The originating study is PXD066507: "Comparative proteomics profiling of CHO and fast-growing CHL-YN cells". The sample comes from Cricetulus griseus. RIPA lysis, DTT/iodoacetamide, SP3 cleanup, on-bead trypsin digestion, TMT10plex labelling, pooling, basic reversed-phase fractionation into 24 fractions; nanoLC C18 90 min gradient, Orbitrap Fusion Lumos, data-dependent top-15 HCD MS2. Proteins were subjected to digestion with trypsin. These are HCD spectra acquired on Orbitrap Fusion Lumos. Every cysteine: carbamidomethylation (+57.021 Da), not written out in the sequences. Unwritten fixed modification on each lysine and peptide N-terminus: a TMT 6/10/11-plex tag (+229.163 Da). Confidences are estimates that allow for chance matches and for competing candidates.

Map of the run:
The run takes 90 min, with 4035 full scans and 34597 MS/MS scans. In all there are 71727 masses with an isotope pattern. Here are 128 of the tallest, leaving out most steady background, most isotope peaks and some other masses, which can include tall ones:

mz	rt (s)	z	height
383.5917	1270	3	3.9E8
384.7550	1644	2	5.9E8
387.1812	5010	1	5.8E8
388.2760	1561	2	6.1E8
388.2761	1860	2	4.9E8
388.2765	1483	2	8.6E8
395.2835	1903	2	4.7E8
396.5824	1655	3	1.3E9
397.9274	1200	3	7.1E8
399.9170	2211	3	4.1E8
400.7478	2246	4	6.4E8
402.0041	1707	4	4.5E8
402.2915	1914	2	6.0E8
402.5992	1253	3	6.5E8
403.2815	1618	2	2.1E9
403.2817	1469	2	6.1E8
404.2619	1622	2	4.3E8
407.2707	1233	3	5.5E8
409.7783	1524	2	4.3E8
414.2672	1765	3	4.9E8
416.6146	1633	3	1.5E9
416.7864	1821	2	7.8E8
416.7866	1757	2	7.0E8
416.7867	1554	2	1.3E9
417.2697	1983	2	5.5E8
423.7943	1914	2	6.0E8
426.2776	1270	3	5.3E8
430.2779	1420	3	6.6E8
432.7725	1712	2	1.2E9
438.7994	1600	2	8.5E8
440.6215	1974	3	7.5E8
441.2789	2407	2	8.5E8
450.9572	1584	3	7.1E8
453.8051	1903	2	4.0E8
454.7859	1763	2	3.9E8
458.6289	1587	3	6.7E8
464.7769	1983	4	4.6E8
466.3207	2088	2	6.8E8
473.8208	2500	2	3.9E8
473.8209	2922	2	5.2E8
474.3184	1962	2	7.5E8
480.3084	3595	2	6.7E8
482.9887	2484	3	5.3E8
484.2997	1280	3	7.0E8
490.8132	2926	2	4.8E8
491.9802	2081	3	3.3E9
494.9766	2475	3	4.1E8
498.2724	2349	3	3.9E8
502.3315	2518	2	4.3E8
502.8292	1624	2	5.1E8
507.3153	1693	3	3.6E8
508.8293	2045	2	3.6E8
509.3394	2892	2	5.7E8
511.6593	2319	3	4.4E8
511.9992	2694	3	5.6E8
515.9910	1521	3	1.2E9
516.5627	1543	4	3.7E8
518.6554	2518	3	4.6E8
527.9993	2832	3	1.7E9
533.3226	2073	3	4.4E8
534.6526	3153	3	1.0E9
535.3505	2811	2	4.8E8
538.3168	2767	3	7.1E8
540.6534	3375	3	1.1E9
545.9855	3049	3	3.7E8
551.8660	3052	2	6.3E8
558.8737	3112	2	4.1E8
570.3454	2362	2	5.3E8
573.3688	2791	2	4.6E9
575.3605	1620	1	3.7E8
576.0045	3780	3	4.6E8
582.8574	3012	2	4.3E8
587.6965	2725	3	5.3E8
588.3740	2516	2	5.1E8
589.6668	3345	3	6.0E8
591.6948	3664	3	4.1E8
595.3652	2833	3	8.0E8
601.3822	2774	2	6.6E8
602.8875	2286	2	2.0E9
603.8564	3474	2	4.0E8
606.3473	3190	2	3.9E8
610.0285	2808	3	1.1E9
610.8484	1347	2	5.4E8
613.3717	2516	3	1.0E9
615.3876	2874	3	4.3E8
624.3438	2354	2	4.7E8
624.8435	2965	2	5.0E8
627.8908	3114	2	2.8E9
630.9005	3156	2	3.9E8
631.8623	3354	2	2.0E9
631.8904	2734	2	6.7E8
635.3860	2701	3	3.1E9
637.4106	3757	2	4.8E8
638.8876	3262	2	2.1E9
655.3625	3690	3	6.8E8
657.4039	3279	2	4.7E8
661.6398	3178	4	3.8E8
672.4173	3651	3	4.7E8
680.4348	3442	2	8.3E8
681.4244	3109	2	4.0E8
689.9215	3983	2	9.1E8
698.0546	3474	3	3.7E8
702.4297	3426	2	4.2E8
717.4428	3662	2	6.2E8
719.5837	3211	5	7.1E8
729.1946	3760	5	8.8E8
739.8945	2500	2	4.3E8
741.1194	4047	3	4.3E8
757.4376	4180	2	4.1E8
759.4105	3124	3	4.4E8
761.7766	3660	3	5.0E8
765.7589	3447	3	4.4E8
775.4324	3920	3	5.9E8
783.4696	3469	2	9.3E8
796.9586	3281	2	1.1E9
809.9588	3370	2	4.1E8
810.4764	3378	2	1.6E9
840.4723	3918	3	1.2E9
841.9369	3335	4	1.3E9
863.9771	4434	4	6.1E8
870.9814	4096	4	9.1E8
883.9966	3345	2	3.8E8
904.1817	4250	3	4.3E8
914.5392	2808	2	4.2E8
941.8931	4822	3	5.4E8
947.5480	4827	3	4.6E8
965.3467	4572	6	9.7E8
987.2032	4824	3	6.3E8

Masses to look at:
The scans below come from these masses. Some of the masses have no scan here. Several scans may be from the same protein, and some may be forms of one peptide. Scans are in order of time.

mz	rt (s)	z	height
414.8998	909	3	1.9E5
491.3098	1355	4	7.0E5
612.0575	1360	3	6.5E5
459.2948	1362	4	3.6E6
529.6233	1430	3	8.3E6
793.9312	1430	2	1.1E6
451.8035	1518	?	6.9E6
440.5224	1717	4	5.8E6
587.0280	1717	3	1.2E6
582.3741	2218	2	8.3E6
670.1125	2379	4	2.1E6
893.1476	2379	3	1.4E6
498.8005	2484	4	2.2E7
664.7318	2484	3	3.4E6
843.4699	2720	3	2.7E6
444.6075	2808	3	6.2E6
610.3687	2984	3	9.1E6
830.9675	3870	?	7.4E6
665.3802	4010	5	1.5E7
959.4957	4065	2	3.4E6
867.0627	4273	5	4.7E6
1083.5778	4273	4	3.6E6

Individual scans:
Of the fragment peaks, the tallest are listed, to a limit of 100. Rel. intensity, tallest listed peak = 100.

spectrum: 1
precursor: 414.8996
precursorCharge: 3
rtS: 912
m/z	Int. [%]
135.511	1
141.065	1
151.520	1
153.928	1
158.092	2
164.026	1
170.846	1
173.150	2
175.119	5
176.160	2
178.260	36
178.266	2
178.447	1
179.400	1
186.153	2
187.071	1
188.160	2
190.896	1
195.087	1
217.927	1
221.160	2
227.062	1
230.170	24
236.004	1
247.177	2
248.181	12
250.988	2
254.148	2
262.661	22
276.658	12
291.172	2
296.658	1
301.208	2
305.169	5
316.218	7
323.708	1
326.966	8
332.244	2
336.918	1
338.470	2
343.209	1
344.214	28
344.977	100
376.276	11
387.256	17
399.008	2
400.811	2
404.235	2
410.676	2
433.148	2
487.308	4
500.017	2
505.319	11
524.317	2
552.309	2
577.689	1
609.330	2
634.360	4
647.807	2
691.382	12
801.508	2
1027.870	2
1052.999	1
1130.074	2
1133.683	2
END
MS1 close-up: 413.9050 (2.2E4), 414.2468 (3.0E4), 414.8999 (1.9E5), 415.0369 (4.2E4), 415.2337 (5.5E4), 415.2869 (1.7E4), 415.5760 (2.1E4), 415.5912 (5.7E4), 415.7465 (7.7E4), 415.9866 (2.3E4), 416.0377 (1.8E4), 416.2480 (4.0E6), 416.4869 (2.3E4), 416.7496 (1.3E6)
Explained peaks:
376.276 y(1)
505.319 y(2)
634.360 y(3)
691.382 y(4)
344.214 b(1)
552.309 b(3)
276.658 b(3)²⁺
609.330 b(4)
305.169 b(4)²⁺
487.308 y(2)-H2O
296.658 b(4)-NH3²⁺
316.218 a(1)
387.256 a(2)
524.317 a(3)
230.170 whole tag
Plausible peptides:
1. NAHGEEK (prob. 99%)
Source protein: Inter-alpha-trypsin inhibitor heavy chain H3 (Itih3, A0A8C2MZC7)

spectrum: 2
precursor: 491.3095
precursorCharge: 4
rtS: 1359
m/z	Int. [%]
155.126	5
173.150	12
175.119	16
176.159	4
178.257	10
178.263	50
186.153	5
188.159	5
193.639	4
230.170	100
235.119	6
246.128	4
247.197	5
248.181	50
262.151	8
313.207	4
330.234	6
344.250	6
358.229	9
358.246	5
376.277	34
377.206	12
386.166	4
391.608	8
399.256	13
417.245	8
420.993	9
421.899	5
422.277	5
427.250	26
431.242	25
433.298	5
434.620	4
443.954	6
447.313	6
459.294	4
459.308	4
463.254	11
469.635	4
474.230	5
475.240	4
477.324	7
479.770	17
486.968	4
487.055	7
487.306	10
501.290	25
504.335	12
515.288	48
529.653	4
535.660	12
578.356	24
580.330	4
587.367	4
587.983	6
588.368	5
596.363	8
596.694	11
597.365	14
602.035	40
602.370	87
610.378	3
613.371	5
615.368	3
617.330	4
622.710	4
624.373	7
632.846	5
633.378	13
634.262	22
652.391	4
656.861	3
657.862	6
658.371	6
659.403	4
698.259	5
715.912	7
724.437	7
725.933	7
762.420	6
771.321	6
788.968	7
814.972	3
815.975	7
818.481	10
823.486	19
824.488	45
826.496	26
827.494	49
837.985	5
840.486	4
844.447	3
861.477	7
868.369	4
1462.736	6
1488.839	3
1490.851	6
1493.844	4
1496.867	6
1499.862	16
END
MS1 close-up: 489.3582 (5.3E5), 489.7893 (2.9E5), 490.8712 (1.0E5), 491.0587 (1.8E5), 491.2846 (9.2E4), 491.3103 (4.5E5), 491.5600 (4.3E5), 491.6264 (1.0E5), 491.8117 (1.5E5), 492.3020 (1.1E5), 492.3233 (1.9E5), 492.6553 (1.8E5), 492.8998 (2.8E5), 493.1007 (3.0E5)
Explained peaks:
376.277 y(1)
504.335 y(2)
633.378 y(3)
762.420 y(4)
624.373 y(6)²⁺
358.229 b(1)
358.246 b(2)²⁺
422.277 b(3)²⁺
443.954 b(5)³⁺
486.968 b(6)³⁺
529.653 b(7)³⁺
487.306 y(2)-NH3
615.368 y(3)-H2O
330.234 a(1)
487.055 precursor-NH3⁴⁺
230.170 whole tag
Plausible peptides:
1. QKQKEEQK (prob. 90%)
Source protein: exodeoxyribonuclease III (H671_4g13297, A0A061I210)

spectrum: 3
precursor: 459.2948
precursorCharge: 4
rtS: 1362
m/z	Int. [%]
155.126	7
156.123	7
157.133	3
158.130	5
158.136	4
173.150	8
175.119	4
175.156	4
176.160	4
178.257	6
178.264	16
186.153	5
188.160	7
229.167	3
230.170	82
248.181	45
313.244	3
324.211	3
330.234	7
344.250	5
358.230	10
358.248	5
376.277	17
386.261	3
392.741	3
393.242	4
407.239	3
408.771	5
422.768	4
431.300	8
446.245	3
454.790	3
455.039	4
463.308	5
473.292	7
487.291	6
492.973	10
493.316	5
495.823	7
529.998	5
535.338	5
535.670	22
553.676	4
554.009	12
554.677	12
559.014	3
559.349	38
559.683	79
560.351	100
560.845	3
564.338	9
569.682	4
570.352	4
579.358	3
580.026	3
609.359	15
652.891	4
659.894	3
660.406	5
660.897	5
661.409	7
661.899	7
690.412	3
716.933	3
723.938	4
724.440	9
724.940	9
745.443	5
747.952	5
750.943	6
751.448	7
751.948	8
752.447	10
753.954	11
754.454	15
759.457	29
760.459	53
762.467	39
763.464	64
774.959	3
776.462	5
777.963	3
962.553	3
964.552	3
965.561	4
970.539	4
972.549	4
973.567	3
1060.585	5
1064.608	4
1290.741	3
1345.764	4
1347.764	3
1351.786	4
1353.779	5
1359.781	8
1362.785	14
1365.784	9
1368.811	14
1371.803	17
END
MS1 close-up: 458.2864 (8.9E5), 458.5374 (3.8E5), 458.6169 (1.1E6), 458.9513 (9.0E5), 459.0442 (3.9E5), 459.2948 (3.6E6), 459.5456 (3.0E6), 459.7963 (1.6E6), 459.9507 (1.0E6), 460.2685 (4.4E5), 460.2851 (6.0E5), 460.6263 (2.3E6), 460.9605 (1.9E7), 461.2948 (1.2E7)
Explained peaks:
376.277 y(1)
431.300 y(3)²⁺
495.823 y(4)²⁺
358.230 b(1)
358.248 b(2)²⁺
422.768 b(3)²⁺
973.567 b(4)
487.291 b(4)²⁺
330.234 a(1)
454.790 precursor-H2O⁴⁺
455.039 precursor-NH3⁴⁺
230.170 whole tag
Plausible peptides:
1. QKEEQKK (prob. 95%)
Source protein: exodeoxyribonuclease III (H671_4g13297, A0A061I210)

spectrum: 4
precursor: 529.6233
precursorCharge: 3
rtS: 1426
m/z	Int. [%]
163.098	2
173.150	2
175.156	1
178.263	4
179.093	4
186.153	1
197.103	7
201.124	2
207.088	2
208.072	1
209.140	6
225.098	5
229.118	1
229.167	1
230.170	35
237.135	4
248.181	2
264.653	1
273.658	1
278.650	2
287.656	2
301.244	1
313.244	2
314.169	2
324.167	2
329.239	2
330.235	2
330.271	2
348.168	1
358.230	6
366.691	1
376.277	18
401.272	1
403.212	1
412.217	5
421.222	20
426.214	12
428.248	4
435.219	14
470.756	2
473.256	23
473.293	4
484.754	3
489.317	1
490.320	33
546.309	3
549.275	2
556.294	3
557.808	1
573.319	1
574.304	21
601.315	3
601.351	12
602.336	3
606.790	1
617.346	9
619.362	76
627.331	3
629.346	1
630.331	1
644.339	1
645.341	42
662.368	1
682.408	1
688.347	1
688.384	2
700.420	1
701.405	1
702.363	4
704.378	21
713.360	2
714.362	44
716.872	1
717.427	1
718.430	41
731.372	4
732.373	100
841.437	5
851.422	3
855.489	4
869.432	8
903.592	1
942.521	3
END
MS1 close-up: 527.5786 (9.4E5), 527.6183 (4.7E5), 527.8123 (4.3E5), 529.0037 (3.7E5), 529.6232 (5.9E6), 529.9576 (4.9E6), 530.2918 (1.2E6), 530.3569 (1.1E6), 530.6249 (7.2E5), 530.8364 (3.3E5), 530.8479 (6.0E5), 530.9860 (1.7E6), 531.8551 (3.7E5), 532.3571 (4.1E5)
Explained peaks:
376.277 y(1)
490.320 y(2)
619.362 y(3)
718.430 y(4)
855.489 y(5)
428.248 y(5)²⁺
942.521 y(6)
557.808 y(8)²⁺
358.230 b(1)
473.256 b(2)
574.304 b(3)
645.341 b(4)
732.373 b(5)
869.432 b(6)
435.219 b(6)²⁺
484.754 b(7)²⁺
549.275 b(8)²⁺
473.293 y(2)-NH3
601.351 y(3)-H2O
602.336 y(3)-NH3
700.420 y(4)-H2O
701.405 y(4)-NH3
556.294 b(3)-H2O
627.331 b(4)-H2O
714.362 b(5)-H2O
851.422 b(6)-H2O
426.214 b(6)-H2O²⁺
330.235 a(1)
546.309 a(3)
617.346 a(4)
704.378 a(5)
841.437 a(6)
197.103 int SH-CO
201.124 int VE-CO
207.088 int SH-H2O
209.140 int HV-CO
225.098 int SH
229.118 int VE
237.135 int HV
324.167 int SHV
230.170 whole tag
Plausible peptides:
1. QDTASHVENK (prob. 99%)
Source protein: Condensin complex subunit 2 (Ncaph, A0A9J7JTW2)

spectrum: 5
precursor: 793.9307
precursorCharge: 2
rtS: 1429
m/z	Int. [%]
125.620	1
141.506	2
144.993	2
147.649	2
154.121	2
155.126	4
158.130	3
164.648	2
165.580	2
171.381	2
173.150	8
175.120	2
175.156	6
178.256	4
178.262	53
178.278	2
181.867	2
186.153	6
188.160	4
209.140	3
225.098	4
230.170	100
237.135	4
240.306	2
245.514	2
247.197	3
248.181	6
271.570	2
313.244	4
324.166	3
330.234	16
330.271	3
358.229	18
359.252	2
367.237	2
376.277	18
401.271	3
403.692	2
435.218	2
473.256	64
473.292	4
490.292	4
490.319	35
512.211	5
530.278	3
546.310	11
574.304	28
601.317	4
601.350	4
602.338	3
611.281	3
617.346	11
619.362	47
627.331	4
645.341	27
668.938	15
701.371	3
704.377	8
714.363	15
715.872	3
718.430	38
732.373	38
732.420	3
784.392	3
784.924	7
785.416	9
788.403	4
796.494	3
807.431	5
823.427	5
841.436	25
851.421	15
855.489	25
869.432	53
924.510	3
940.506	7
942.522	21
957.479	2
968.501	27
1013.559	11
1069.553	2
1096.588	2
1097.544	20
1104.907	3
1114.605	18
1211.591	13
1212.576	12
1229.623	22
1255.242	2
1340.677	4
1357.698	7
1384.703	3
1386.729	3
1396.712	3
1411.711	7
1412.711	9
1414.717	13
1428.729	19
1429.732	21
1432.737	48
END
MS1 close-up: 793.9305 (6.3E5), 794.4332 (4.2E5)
Same neutral mass as scan 4, in a different charge state and at about the same time. Shared peaks include that scan's b(6), b(6)²⁺, y(1), y(2), y(3), y(4), y(5) and y(6).
Explained peaks:
376.277 y(1)
490.319 y(2)
619.362 y(3)
718.430 y(4)
855.489 y(5)
942.522 y(6)
1013.559 y(7)
1114.605 y(8)
1229.623 y(9)
358.229 b(1)
473.256 b(2)
574.304 b(3)
645.341 b(4)
732.373 b(5)
869.432 b(6)
435.218 b(6)²⁺
968.501 b(7)
1097.544 b(8)
1211.591 b(9)
359.252 y(1)-NH3
473.292 y(2)-NH3
601.350 y(3)-H2O
602.338 y(3)-NH3
924.510 y(6)-H2O
1096.588 y(8)-H2O
627.331 b(4)-H2O
714.363 b(5)-H2O
851.421 b(6)-H2O
330.234 a(1)
546.310 a(3)
617.346 a(4)
704.377 a(5)
841.436 a(6)
940.506 a(7)
1069.553 a(8)
784.924 precursor-H2O²⁺
785.416 precursor-NH3²⁺
209.140 int HV-CO
225.098 int SH
237.135 int HV
324.166 int SHV
230.170 whole tag
Plausible peptides:
1. QDTASHVENK (prob. 99%)
Source protein: Condensin complex subunit 2 (Ncaph, A0A9J7JTW2)

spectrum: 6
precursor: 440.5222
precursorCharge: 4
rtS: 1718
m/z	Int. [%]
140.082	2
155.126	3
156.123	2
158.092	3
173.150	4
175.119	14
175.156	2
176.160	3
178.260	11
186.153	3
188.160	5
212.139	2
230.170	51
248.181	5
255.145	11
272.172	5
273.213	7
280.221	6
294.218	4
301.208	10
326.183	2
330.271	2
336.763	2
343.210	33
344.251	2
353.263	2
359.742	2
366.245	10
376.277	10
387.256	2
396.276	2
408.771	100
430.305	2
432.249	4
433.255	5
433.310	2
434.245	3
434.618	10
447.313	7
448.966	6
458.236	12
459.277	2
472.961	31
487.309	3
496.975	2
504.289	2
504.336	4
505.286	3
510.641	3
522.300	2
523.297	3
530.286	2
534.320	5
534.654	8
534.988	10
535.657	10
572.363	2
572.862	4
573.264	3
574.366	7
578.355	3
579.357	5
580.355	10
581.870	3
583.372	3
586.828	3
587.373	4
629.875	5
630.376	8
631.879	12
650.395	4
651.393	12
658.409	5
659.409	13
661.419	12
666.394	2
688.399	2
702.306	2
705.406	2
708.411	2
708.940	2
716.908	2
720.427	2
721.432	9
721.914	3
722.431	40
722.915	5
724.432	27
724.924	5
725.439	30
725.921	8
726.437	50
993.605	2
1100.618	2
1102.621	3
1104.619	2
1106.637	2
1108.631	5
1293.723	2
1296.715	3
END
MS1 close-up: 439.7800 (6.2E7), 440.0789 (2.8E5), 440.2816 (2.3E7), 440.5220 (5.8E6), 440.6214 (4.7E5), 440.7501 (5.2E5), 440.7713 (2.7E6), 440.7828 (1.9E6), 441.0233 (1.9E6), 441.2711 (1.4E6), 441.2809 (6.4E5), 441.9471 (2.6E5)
Explained peaks:
175.119 y(1)
272.172 y(2)
343.210 y(3)
458.236 y(4)
573.264 y(5)
702.306 y(6)
530.286 y(7)²⁺
586.828 y(8)²⁺
294.218 b(1)²⁺
353.263 b(3)³⁺
396.276 b(4)³⁺
434.618 b(5)³⁺
708.940 b(6)²⁺
472.961 b(6)³⁺
158.092 y(1)-NH3
255.145 y(2)-NH3
326.183 y(3)-NH3
230.170 whole tag
Plausible peptides:
1. KIKEDDAPR (prob. 99%)
Source protein: YY1 transcription factor (A0A8C2QH45)

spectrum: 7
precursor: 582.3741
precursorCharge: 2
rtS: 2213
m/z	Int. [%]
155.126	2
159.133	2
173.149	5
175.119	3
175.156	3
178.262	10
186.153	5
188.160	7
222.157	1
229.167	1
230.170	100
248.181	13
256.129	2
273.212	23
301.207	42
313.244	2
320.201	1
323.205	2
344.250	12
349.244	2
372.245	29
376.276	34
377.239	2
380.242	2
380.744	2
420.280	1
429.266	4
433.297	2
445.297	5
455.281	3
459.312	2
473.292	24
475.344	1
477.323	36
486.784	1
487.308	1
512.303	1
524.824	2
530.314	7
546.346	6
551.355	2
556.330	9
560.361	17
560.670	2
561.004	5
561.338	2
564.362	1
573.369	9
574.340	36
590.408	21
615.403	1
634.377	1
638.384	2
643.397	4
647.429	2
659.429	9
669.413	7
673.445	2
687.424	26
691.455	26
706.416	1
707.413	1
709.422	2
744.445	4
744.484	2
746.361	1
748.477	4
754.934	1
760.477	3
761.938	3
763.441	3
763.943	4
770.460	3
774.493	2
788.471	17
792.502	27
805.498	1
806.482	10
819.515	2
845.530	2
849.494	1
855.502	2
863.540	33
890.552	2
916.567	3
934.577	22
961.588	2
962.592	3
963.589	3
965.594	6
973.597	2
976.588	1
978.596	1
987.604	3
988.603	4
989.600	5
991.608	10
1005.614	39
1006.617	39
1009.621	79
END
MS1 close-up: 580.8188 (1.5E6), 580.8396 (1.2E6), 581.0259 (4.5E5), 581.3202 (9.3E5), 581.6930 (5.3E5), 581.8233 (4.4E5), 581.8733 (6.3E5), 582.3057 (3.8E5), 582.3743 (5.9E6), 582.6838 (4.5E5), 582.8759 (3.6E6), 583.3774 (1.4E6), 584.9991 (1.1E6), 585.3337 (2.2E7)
Explained peaks:
376.276 y(1)
477.323 y(2)
590.408 y(3)
691.455 y(4)
792.502 y(5)
863.540 y(6)
301.207 b(1)
372.245 b(2)
473.292 b(3)
574.340 b(4)
687.424 b(5)
788.471 b(6)
459.312 y(2)-H2O
673.445 y(4)-H2O
774.493 y(5)-H2O
845.530 y(6)-H2O
455.281 b(3)-H2O
556.330 b(4)-H2O
669.413 b(5)-H2O
770.460 b(6)-H2O
273.212 a(1)
344.250 a(2)
445.297 a(3)
546.346 a(4)
659.429 a(5)
760.477 a(6)
573.369 precursor-H2O²⁺
230.170 whole tag
Plausible peptides:
1. AATTLTK (prob. 99%)
Source protein: Condensin complex subunit 2 (Ncaph, A0A9J7JTW2)

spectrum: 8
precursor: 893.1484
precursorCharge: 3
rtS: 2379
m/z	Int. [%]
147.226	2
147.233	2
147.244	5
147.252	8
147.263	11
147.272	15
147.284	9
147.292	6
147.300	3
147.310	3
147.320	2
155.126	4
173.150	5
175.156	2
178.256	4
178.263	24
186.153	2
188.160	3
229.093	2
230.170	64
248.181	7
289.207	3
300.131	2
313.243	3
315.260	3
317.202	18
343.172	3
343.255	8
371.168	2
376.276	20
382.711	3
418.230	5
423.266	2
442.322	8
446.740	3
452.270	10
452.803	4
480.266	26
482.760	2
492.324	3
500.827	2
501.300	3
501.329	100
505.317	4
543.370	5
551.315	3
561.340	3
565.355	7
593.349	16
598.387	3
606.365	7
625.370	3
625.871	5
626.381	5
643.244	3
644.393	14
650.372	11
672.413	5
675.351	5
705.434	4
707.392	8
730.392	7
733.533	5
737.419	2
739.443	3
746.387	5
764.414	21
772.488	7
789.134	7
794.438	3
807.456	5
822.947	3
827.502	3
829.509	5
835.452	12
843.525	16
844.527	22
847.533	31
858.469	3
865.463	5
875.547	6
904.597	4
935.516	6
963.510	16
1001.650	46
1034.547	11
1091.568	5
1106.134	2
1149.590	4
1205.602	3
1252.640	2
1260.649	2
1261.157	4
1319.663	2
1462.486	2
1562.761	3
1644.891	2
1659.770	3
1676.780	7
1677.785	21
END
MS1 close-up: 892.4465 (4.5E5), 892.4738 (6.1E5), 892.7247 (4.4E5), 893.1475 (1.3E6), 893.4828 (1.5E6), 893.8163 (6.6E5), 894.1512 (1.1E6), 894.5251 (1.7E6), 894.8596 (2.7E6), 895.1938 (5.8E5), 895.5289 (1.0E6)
Explained peaks:
376.276 y(1)
733.533 y(2)
904.597 y(4)
452.803 y(4)²⁺
1001.650 y(5)
501.329 y(5)²⁺
317.202 b(1)
480.266 b(2)
593.349 b(3)
650.372 b(4)
707.392 b(5)
764.414 b(6)
835.452 b(7)
963.510 b(9)
1034.547 b(10)
1091.568 b(11)
1205.602 b(13)
1319.663 b(15)
1676.780 b(20)
289.207 a(1)
452.270 a(2)
565.355 a(3)
807.456 a(7)
935.516 a(9)
229.093 int GGGG
626.381 int PGNK
230.170 whole tag
Plausible peptides:
1. SYLGGGAGAAGGGGGGGGADPGNKK (prob. 99%)
Source protein: YY1 transcription factor (A0A8C2QH45)

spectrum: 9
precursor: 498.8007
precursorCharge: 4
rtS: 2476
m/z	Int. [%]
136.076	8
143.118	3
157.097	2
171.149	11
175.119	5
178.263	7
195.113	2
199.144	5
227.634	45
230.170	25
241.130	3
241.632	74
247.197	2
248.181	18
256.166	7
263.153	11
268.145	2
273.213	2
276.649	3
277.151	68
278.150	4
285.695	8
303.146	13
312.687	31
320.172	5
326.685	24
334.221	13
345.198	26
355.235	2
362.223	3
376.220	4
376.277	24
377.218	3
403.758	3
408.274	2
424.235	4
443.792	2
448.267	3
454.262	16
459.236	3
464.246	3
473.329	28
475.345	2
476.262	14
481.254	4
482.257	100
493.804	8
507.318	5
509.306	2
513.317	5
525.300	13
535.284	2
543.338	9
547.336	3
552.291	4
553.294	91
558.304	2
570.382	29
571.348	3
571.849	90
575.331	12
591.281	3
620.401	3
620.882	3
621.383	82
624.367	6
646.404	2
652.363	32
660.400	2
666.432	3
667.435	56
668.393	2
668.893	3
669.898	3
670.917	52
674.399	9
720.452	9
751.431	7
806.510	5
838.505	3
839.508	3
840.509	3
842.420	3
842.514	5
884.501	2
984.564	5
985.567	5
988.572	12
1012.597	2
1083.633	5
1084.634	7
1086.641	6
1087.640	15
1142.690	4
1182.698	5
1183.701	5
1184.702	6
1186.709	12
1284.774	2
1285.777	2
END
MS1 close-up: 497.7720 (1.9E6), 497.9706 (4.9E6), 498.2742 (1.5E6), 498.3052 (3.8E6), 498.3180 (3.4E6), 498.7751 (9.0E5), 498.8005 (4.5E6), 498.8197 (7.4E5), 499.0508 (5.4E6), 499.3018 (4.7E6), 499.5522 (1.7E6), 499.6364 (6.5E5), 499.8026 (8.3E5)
Explained peaks:
376.277 y(1)
473.329 y(2)
570.382 y(3)
285.695 y(3)²⁺
667.435 y(4)
334.221 y(4)²⁺
493.804 y(6)²⁺
543.338 y(7)²⁺
1142.690 y(8)
571.849 y(8)²⁺
621.383 y(9)²⁺
670.917 y(10)²⁺
720.452 y(11)²⁺
345.198 b(1)
482.257 b(2)
241.632 b(2)²⁺
553.294 b(3)
277.151 b(3)²⁺
652.363 b(4)
326.685 b(4)²⁺
751.431 b(5)
376.220 b(5)²⁺
454.262 b(7)²⁺
806.510 y(5)-NH3
403.758 y(5)-NH3²⁺
464.246 b(2)-H2O
535.284 b(3)-H2O
268.145 b(3)-H2O²⁺
988.572 b(8)-H2O
525.300 a(3)
624.367 a(4)
157.097 int VG
171.149 int VV-CO
195.113 int PP
199.144 int VV
256.166 int VVG
320.172 int YR
355.235 int VVVG
448.267 int RPPP
476.262 int GVYR
136.076 immonium Y
230.170 whole tag
Plausible peptides:
1. DHAVVVGVYRPPPK (prob. 99%)
Source protein: rRNA 2'-O-methyltransferase fibrillarin isoform X2 (Fbl, A0A061HTZ6)

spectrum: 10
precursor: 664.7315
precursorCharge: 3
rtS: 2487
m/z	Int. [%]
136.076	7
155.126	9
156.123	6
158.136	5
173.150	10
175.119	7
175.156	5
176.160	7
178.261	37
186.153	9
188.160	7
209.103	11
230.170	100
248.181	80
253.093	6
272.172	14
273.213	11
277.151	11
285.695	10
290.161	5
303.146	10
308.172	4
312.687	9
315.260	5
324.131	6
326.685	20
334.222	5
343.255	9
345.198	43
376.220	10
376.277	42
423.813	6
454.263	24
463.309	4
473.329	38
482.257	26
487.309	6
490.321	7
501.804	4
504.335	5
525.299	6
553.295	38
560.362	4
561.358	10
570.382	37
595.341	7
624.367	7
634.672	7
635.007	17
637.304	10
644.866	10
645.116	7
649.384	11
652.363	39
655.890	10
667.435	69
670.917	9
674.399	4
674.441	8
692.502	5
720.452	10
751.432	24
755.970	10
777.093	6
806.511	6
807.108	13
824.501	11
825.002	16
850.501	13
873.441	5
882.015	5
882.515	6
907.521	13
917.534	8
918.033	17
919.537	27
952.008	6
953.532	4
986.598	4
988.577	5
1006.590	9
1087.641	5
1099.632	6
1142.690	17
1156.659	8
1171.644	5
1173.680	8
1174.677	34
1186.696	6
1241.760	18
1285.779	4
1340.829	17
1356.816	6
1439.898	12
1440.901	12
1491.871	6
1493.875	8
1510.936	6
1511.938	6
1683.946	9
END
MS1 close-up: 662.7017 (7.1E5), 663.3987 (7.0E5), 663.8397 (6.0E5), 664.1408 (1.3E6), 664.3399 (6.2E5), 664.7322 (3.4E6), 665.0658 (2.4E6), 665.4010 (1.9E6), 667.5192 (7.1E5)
Same neutral mass as scan 9, at another charge and at about the same time. Recurring here: scan 9's y(2), y(3), y(3)²⁺, y(4), y(4)²⁺, y(8), y(10)²⁺ and y(11)²⁺.
Explained peaks:
376.277 y(1)
473.329 y(2)
570.382 y(3)
285.695 y(3)²⁺
667.435 y(4)
334.222 y(4)²⁺
986.598 y(6)
1142.690 y(8)
1241.760 y(9)
1340.829 y(10)
670.917 y(10)²⁺
1439.898 y(11)
720.452 y(11)²⁺
1510.936 y(12)
755.970 y(12)²⁺
824.501 y(13)²⁺
345.198 b(1)
482.257 b(2)
553.295 b(3)
277.151 b(3)²⁺
652.363 b(4)
326.685 b(4)²⁺
751.432 b(5)
376.220 b(5)²⁺
850.501 b(6)
907.521 b(7)
454.263 b(7)²⁺
1006.590 b(8)
806.511 y(5)-NH3
988.577 b(8)-H2O
525.299 a(3)
624.367 a(4)
209.103 int HA
308.172 int HAV
136.076 immonium Y
230.170 whole tag
825.002 y(13)²⁺ M+1
1440.901 y(11) M+1
1511.938 y(12) M+1
Plausible peptides:
1. DHAVVVGVYRPPPK (prob. 99%)
Source protein: rRNA 2'-O-methyltransferase fibrillarin isoform X2 (Fbl, A0A061HTZ6)

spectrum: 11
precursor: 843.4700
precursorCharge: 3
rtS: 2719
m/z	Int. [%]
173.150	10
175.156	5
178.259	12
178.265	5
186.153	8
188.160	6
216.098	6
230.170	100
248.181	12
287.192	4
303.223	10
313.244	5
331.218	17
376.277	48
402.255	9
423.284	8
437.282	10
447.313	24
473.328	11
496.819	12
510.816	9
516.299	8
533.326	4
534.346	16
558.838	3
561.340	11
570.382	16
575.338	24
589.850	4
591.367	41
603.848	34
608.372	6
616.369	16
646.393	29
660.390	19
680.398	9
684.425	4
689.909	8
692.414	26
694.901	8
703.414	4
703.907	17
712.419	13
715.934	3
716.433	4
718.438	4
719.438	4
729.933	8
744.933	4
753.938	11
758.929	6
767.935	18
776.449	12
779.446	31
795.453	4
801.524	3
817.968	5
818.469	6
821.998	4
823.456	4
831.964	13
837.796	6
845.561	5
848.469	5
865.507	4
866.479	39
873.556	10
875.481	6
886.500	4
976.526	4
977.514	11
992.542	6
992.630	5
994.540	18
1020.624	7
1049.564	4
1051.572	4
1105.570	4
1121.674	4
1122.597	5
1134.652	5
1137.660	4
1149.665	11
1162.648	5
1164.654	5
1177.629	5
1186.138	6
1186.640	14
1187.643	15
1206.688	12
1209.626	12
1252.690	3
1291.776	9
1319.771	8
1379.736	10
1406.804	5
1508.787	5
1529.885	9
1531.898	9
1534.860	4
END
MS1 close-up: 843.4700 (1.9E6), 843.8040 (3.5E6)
Explained peaks:
376.277 y(1)
447.313 y(2)
534.346 y(3)
591.367 y(4)
692.414 y(5)
779.446 y(6)
866.479 y(7)
994.540 y(8)
1122.597 y(9)
1209.626 y(10)
1379.736 y(12)
1508.787 y(13)
331.218 b(1)
402.255 b(2)
516.299 b(3)
873.556 b(4)
437.282 b(4)²⁺
1020.624 b(5)
510.816 b(5)²⁺
1149.665 b(6)
575.338 b(6)²⁺
1206.688 b(7)
603.848 b(7)²⁺
1319.771 b(8)
660.390 b(8)²⁺
1406.804 b(9)
703.907 b(9)²⁺
1534.860 b(10)
767.935 b(10)²⁺
831.964 b(11)²⁺
875.481 b(12)²⁺
848.469 y(7)-H2O
976.526 y(8)-H2O
977.514 y(8)-NH3
1105.570 y(9)-NH3
694.901 b(9)-H2O²⁺
758.929 b(10)-H2O²⁺
823.456 b(11)-NH3²⁺
303.223 a(1)
845.561 a(4)
992.630 a(5)
1121.674 a(6)
1291.776 a(8)
837.796 precursor-NH3³⁺
216.098 int SQ
230.170 whole tag
Plausible peptides:
1. TANKFEGLSQQSSTGSAK (prob. 99%)
Source protein: Arf-GAP with SH3 domain, ANK repeat and PH domain-containing protein 1 isoform X6 (Asap1, A0A9J7HA55)

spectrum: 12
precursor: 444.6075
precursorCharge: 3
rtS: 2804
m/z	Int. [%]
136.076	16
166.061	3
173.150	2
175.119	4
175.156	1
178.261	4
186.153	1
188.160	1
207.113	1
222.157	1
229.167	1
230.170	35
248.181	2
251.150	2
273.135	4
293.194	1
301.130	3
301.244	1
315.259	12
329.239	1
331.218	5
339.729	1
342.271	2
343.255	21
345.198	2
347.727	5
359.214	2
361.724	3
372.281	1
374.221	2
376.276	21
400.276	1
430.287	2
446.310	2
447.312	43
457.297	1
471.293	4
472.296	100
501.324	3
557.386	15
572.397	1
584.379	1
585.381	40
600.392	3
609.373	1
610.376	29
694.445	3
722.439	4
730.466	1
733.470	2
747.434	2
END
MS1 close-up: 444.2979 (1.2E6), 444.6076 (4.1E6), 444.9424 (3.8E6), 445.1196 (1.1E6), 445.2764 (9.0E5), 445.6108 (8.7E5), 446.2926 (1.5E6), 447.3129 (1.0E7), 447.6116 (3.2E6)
Explained peaks:
376.276 y(1)
447.312 y(2)
610.376 y(3)
747.434 y(4)
374.221 y(4)²⁺
343.255 b(1)
472.296 b(2)
585.381 b(3)
722.439 b(4)
361.724 b(4)²⁺
430.287 y(2)-NH3
315.259 a(1)
557.386 a(3)
694.445 a(4)
251.150 int IH
273.135 int HY-CO
301.130 int HY
136.076 immonium Y
230.170 whole tag
Plausible peptides:
1. IEIHYAK (prob. 99%)
Source protein: Condensin complex subunit 2 (Ncaph, A0A9J7JTW2)

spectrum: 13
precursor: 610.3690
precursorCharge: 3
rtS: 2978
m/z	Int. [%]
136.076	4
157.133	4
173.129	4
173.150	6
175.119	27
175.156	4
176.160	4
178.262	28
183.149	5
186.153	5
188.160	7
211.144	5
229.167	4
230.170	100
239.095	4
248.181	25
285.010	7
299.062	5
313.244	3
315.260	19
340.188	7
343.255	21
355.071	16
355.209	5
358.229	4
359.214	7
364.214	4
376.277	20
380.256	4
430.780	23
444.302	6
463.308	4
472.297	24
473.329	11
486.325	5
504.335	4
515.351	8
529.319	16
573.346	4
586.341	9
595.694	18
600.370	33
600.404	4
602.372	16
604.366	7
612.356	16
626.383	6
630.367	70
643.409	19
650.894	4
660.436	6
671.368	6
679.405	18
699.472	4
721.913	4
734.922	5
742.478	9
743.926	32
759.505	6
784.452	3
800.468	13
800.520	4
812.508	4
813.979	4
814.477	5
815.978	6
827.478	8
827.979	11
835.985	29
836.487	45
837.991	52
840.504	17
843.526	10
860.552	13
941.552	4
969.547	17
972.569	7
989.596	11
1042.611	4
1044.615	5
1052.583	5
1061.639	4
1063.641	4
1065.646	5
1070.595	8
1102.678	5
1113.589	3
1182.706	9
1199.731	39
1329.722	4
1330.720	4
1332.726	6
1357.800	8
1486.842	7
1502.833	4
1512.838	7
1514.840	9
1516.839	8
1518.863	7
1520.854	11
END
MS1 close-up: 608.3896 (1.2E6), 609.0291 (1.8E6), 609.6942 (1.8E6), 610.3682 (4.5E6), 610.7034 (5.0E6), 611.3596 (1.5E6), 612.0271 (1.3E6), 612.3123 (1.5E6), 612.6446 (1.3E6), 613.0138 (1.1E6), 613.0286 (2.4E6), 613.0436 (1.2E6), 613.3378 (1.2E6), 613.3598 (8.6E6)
Explained peaks:
175.119 y(1)
660.436 y(3)
759.505 y(4)
380.256 y(4)²⁺
860.552 y(5)
430.780 y(5)²⁺
989.596 y(6)
1102.678 y(7)
1199.731 y(8)
600.370 y(8)²⁺
650.894 y(9)²⁺
1357.800 y(10)
679.405 y(10)²⁺
1486.842 y(11)
743.926 y(11)²⁺
343.255 b(1)
472.297 b(2)
529.319 b(3)
630.367 b(4)
840.504 b(6)
969.547 b(7)
1070.595 b(8)
515.351 y(2)-NH3
643.409 y(3)-NH3
742.478 y(4)-NH3
843.526 y(5)-NH3
972.569 y(6)-NH3
1182.706 y(8)-NH3
734.922 y(11)-H2O²⁺
612.356 b(4)-H2O
1052.583 b(8)-H2O
315.260 a(1)
444.302 a(2)
602.372 a(4)
812.508 a(6)
941.552 a(7)
604.366 precursor-H2O³⁺
183.149 int PL-CO
211.144 int PL
340.188 int PLE
486.325 int QK
230.170 whole tag
Plausible peptides:
1. IEGTPLETVQKR (prob. 99%)
Source protein: NADH dehydrogenase [ubiquinone] 1 beta subcomplex subunit 3 (Ndufb3, G3HUK4)

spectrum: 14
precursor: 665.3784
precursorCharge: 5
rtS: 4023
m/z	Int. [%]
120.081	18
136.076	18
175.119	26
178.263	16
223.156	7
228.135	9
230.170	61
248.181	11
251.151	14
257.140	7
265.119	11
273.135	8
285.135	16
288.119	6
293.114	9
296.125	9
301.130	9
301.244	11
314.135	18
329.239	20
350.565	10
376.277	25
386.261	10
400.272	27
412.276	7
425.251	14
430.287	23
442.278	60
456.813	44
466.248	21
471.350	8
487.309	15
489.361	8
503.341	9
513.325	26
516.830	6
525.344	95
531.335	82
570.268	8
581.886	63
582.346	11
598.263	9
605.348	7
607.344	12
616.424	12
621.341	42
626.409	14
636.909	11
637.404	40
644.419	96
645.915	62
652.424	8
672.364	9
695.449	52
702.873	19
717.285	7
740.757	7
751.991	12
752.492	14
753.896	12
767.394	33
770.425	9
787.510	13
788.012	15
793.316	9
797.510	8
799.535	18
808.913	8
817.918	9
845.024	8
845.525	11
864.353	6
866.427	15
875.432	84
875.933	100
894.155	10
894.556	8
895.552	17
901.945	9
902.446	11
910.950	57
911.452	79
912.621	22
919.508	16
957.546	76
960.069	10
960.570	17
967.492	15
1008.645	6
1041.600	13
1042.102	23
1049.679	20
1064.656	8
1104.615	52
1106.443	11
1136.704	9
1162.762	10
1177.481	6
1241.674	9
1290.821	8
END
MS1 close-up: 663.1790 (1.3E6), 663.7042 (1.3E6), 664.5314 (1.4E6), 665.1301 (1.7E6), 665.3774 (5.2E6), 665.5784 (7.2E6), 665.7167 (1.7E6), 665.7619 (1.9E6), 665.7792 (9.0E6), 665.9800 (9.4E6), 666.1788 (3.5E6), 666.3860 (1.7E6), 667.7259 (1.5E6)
Explained peaks:
175.119 y(1)
442.278 y(4)
799.535 y(5)
400.272 y(5)²⁺
912.621 y(6)
456.813 y(6)²⁺
1049.679 y(7)
525.344 y(7)²⁺
350.565 y(7)³⁺
1162.762 y(8)
581.886 y(8)²⁺
1290.821 y(9)
645.915 y(9)²⁺
695.449 y(10)²⁺
751.991 y(11)²⁺
787.510 y(12)²⁺
845.024 y(13)²⁺
895.552 y(14)²⁺
960.069 y(15)²⁺
1041.600 y(16)²⁺
329.239 b(1)
430.287 b(2)
531.335 b(3)
644.419 b(4)
957.546 b(7)
1104.615 b(8)
1241.674 b(9)
621.341 b(9)²⁺
702.873 b(10)²⁺
767.394 b(11)²⁺
817.918 b(12)²⁺
875.432 b(13)²⁺
910.950 b(14)²⁺
967.492 b(15)²⁺
425.251 y(4)-NH3
516.830 y(7)-NH3²⁺
637.404 y(9)-NH3²⁺
412.276 b(2)-H2O
513.325 b(3)-H2O
626.409 b(4)-H2O
808.913 b(12)-H2O²⁺
866.427 b(13)-H2O²⁺
901.945 b(14)-H2O²⁺
301.244 a(1)
503.341 a(3)
616.424 a(4)
223.156 int LH-CO
228.135 int VQ
251.151 int LH
257.140 int FH-CO
265.119 int YE-CO
273.135 int HY-CO
285.135 int FH
288.119 int TDA
293.114 int YE
296.125 int PTD-H2O
301.130 int HY
314.135 int PTD
471.350 int LK
598.263 int PTDFH
120.081 immonium F
136.076 immonium Y
230.170 whole tag
752.492 y(11)²⁺ M+1
788.012 y(12)²⁺ M+1
845.525 y(13)²⁺ M+1
875.933 b(13)²⁺ M+1
902.446 b(14)-H2O²⁺ M+1
911.452 b(14)²⁺ M+1
960.570 y(15)²⁺ M+1
1042.102 y(16)²⁺ M+1
Plausible peptides:
1. VTTLPTDFHYETDALVQLHLKPGIR (prob. 99%)
Source protein: Condensin complex subunit 2 (Ncaph, A0A9J7JTW2)

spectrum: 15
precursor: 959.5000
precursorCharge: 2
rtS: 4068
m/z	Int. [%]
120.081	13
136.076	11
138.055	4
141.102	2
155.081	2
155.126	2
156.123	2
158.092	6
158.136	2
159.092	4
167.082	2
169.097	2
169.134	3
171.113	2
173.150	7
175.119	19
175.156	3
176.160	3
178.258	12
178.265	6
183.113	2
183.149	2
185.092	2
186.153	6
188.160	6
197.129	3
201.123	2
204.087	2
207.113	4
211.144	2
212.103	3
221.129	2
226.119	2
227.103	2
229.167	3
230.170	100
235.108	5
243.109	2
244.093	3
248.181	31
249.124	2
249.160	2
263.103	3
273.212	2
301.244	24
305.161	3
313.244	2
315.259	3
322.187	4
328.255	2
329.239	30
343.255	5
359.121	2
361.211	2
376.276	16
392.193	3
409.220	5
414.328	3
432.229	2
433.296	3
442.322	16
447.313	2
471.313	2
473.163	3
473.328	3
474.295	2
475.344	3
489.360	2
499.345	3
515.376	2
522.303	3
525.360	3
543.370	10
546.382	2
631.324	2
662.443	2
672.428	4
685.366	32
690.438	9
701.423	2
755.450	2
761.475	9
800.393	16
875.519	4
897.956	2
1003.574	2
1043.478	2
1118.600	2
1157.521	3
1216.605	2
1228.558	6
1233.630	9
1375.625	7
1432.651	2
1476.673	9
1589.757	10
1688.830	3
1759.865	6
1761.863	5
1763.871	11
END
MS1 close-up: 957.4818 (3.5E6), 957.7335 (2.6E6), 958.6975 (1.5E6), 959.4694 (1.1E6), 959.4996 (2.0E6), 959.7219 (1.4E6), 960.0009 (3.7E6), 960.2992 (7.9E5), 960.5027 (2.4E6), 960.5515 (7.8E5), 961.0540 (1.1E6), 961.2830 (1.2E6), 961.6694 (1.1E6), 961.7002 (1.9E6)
Explained peaks:
175.119 y(1)
322.187 y(2)
409.220 y(3)
522.303 y(4)
685.366 y(5)
800.393 y(6)
1043.478 y(8)
1157.521 y(9)
1228.558 y(10)
1375.625 y(11)
1476.673 y(12)
1589.757 y(13)
329.239 b(1)
442.322 b(2)
543.370 b(3)
690.438 b(4)
761.475 b(5)
875.519 b(6)
1003.574 b(7)
1118.600 b(8)
1233.630 b(9)
158.092 y(1)-NH3
305.161 y(2)-NH3
392.193 y(3)-NH3
525.360 b(3)-H2O
672.428 b(4)-H2O
1216.605 b(9)-NH3
301.244 a(1)
414.328 a(2)
515.376 a(3)
662.443 a(4)
183.113 int IS-H2O
201.123 int IS
207.113 int SF-CO
221.129 int TF-CO
235.108 int SF
243.109 int NQ
244.093 int QD
249.124 int TF
359.121 int QDD
473.163 int NQDD
120.081 immonium F
136.076 immonium Y
230.170 whole tag
Plausible peptides:
1. VITFANQDDYISFR (prob. 99%)
Source protein: IMP4, U3 small nucleolar ribonucleoprotein (Imp4, G3HXD9)

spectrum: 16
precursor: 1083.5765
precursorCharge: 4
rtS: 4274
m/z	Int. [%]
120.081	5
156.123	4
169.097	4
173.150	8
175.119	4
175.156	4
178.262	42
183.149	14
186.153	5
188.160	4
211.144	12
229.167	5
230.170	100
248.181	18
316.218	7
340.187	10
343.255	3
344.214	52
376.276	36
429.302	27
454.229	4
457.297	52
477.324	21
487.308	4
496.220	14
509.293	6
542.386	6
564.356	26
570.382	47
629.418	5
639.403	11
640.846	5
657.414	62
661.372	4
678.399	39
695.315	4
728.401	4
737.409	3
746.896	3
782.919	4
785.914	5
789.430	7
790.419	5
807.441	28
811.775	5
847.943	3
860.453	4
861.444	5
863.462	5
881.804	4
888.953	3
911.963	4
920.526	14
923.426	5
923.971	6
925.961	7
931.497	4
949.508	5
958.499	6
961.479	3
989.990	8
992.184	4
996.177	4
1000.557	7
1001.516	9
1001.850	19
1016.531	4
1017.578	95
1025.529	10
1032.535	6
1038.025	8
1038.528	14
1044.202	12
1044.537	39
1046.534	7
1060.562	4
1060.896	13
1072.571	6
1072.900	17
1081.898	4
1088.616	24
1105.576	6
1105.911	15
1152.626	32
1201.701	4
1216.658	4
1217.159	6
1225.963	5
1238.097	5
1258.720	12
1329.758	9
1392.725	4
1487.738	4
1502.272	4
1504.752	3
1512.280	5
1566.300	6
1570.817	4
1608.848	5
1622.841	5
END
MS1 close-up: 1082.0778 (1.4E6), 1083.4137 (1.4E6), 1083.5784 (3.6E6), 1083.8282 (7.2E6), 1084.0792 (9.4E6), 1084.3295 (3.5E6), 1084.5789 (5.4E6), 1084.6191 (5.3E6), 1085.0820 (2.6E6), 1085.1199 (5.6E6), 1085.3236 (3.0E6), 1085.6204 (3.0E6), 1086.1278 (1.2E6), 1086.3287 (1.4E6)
Explained peaks:
376.276 y(1)
477.324 y(2)
564.356 y(3)
678.399 y(4)
807.441 y(5)
920.526 y(6)
1017.578 y(7)
509.293 y(7)²⁺
1088.616 y(8)
1201.701 y(9)
1258.720 y(10)
1329.758 y(11)
1060.562 y(24)³⁺
344.214 b(1)
457.297 b(2)
570.382 b(3)
657.414 b(4)
1152.626 b(8)
728.401 b(10)²⁺
1570.817 b(11)
785.914 b(11)²⁺
923.971 b(13)²⁺
1038.025 b(15)²⁺
1216.658 b(16)²⁺
881.804 b(18)³⁺
958.499 b(20)³⁺
1001.516 b(21)³⁺
1044.202 b(23)³⁺
1081.898 b(24)³⁺
1105.576 b(25)³⁺
661.372 y(4)-NH3
789.430 y(5)-H2O
790.419 y(5)-NH3
1000.557 y(7)-NH3
639.403 b(4)-H2O
316.218 a(1)
429.302 a(2)
542.386 a(3)
629.418 a(4)
169.097 int AP
183.149 int PL-CO
211.144 int PL
340.187 int PLE
454.229 int PLEN
487.308 int EK
496.220 int PPWD
120.081 immonium F
230.170 whole tag
1001.850 b(21)³⁺ M+1
1038.528 b(15)²⁺ M+1
1044.537 b(23)³⁺ M+1
1060.896 y(24)³⁺ M+1
1105.911 b(25)³⁺ M+1
1217.159 b(16)²⁺ M+1
Plausible peptides:
1. NIISPPWDFRDFEVEKPNTEEAGLAPLENSTK (prob. 99%)
Source protein: Cell division cycle protein 16 homolog isoform X1 (Cdc16, A0A9J7J4A3)

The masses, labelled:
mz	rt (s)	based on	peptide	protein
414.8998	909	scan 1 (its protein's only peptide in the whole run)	NAHGEEK	Itih3 (rests on one peptide)
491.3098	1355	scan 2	QKQKEEQK	exodeoxyribonuclease III (A0A061I210)
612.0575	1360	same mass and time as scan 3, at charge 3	QKEEQKK	exodeoxyribonuclease III (A0A061I210)
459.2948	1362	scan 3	QKEEQKK	exodeoxyribonuclease III (A0A061I210)
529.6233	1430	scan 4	QDTASHVENK	Ncaph
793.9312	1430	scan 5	QDTASHVENK	Ncaph
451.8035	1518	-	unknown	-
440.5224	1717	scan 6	KIKEDDAPR	YY1 transcription factor (A0A8C2QH45)
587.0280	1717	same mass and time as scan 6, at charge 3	KIKEDDAPR	YY1 transcription factor (A0A8C2QH45)
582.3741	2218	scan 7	AATTLTK	Ncaph
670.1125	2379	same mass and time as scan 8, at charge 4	SYLGGGAGAAGGGGGGGGADPGNKK	YY1 transcription factor (A0A8C2QH45)
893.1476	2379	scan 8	SYLGGGAGAAGGGGGGGGADPGNKK	YY1 transcription factor (A0A8C2QH45)
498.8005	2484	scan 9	DHAVVVGVYRPPPK	Fbl
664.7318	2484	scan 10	DHAVVVGVYRPPPK	Fbl
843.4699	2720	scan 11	TANKFEGLSQQSSTGSAK	Asap1
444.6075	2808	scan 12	IEIHYAK	Ncaph
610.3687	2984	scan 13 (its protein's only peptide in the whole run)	IEGTPLETVQKR	Ndufb3 (rests on one peptide)
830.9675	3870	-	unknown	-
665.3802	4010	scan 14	VTTLPTDFHYETDALVQLHLKPGIR	Ncaph
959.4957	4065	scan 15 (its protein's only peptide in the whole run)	VITFANQDDYISFR	Imp4 (rests on one peptide)
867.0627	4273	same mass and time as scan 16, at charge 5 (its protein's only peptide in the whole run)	NIISPPWDFRDFEVEKPNTEEAGLAPLENSTK	Cdc16 (rests on one peptide)
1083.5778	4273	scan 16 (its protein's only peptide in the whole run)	NIISPPWDFRDFEVEKPNTEEAGLAPLENSTK	Cdc16 (rests on one peptide)

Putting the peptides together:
- Scans 2 and 3: 2 peptides of exodeoxyribonuclease III (H671_4g13297, A0A061I210). These scans cover residues 31-39 of its 1078 residues.
- Scans 4, 5, 7, 12 and 14: 4 peptides of Condensin complex subunit 2 (Ncaph, A0A9J7JTW2). These scans cover residues 446-455, 482-488, 498-522 and 624-630 of its 734 residues.
- Scans 6 and 8: 2 peptides of YY1 transcription factor (A0A8C2QH45). These scans cover residues 202-226 and 308-316 of its 436 residues.